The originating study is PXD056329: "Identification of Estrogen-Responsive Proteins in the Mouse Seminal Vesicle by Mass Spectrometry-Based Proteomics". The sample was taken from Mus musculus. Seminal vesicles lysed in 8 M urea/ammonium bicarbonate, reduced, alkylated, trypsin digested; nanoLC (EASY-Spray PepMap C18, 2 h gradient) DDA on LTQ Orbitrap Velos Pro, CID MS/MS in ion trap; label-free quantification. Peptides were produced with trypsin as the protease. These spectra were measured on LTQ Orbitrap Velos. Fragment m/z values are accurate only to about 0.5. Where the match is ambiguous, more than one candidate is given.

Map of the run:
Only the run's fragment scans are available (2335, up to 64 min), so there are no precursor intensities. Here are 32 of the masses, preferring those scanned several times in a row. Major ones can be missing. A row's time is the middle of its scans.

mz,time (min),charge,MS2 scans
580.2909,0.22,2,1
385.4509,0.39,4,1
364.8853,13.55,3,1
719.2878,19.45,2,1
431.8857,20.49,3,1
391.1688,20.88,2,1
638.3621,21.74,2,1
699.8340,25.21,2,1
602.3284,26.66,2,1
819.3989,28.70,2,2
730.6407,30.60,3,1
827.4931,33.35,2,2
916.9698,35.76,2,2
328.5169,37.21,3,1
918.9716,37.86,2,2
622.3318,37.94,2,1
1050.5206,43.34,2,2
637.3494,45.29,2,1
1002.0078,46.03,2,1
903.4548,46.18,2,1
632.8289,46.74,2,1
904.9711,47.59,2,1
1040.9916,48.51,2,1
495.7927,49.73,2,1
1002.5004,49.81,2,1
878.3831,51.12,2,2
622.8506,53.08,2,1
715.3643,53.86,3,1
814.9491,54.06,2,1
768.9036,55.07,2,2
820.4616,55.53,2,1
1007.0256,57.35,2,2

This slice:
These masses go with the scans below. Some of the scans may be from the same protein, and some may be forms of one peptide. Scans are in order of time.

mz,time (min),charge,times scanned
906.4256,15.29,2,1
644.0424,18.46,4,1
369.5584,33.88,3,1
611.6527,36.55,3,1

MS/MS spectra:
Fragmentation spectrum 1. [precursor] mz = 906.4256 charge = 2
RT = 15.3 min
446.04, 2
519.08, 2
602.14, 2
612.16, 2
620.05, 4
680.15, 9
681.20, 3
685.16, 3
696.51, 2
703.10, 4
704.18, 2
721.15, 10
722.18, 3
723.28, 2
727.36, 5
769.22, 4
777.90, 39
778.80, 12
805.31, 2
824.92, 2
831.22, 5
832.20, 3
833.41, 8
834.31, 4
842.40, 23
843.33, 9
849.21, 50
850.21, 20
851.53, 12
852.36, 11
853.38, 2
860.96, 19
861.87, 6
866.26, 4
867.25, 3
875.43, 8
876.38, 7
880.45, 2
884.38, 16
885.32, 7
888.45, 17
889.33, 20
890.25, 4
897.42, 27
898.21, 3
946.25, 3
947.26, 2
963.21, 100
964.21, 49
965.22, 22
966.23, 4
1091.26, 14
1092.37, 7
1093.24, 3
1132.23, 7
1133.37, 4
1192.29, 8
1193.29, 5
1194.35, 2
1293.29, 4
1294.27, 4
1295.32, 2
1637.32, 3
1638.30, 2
Fragment matches: 963.21 [y8], 849.21 [b7], 964.21 [y8 M+1], 777.90 [y13(2+)], 897.42 [precursor-18(2+)], 842.40 [y14(2+)], 850.21 [b7 M+1], 1091.26 [y9], 721.15 [b6], 680.15 [y5], 833.41 [y14-18(2+)], 1192.29 [y10], 1092.37 [y9 M+1], 1132.23 [b10], 727.36 [y12(2+)], 1193.29 [y10 M+1], 831.22 [b7-18], 866.26 [y7], 1293.29 [y11], 703.10 [b6-18], 1294.27 [y11 M+1], 620.05 [b5], 1133.37 [b10 M+1], 681.20 [y5 M+1], 722.18 [b6 M+1], 602.14 [b5-18], 519.08 [b4]
Match: KETC[+57.0215]TTKPGETC[+57.0215]MIR
Confidence in the match: 0.99
From: Prostate and testis expressed 6 (Pate6, Q9CQB8)

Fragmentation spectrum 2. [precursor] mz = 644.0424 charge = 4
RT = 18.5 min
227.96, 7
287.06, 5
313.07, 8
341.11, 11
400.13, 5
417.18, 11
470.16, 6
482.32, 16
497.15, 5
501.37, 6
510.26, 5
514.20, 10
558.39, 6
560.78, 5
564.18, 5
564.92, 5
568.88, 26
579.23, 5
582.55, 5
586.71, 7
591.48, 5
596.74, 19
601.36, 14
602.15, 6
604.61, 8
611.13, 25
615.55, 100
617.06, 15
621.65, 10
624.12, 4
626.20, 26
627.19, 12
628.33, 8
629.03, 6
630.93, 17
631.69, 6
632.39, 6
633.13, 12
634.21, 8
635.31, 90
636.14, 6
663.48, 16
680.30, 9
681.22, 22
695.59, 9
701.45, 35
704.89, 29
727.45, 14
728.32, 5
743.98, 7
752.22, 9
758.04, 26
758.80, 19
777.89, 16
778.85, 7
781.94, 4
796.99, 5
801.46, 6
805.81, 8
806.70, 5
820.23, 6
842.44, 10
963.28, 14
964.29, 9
Relative to scan 1, the neutral mass is about 761.30 Da heavier. The peaks in common include scan 1's y5, y8, y12(2+), y13(2+) and y14(2+).
Fragment matches: 704.89 [y18(3+)], 681.22 [y17(3+)], 596.74 [y10(2+)], 482.32 [y8(2+)], 777.89 [y13(2+)], 963.28 [y8], 727.45 [y12(2+)], 842.44 [y14(2+)], 680.30 [y5], 964.29 [y8 M+1], 579.23 [y4]
Match: N[+0.9840]GEC[+57.0215]ATKKETC[+57.0215]TTKPGETC[+57.0215]MIR
Confidence in the match: 0.85
From: Prostate and testis expressed 6 (Pate6, Q9CQB8)

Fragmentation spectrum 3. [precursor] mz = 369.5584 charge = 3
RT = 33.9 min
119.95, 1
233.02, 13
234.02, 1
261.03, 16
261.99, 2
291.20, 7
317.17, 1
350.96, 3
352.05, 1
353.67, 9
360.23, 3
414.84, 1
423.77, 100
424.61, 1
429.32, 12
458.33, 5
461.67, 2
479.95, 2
Fragment matches: 423.77 [y7(2+)], 261.03 [b2], 233.02 [a2]
Match: IFPDKFVLK
Confidence in the match: 0.85
From: Centrosomal protein 192 (Cep192, E9Q4Y4)

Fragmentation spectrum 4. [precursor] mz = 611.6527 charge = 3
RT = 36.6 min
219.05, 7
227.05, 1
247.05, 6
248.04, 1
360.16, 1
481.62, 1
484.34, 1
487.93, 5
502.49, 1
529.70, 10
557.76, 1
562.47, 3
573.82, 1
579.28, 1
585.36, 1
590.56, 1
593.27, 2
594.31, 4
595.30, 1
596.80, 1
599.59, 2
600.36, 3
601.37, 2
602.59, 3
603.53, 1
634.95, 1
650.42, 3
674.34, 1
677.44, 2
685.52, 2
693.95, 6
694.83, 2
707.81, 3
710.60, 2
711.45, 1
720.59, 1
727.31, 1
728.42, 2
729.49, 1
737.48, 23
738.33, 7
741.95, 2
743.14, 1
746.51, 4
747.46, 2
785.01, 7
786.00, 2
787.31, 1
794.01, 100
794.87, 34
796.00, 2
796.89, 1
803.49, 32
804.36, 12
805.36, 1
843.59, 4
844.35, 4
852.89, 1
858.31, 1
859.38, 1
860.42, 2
Fragment matches: 794.01 [y14(2+)], 737.48 [y13(2+)], 529.70 [y14(3+)], 219.05 [a2], 785.01 [y14-18(2+)], 247.05 [b2], 693.95 [y12(2+)], 843.59 [y15(2+)], 650.42 [y11(2+)]
Match: FVLSSGKFYGDLEKDK
Confidence in the match: 0.99
From: Calreticulin (Calr, P14211)

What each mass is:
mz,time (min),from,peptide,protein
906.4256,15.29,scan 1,KETC[+57.0215]TTKPGETC[+57.0215]MIR,Pate6
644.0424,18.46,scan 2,N[+0.9840]GEC[+57.0215]ATKKETC[+57.0215]TTKPGETC[+57.0215]MIR,Pate6
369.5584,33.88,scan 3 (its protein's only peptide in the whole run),IFPDKFVLK,Cep192 (rests on one peptide)
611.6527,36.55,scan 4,FVLSSGKFYGDLEKDK,Calr

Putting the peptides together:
- Scans 1 and 2: 2 peptides of Prostate and testis expressed 6 (Pate6, Q9CQB8). These scans cover residues 30-51 of its 106 residues.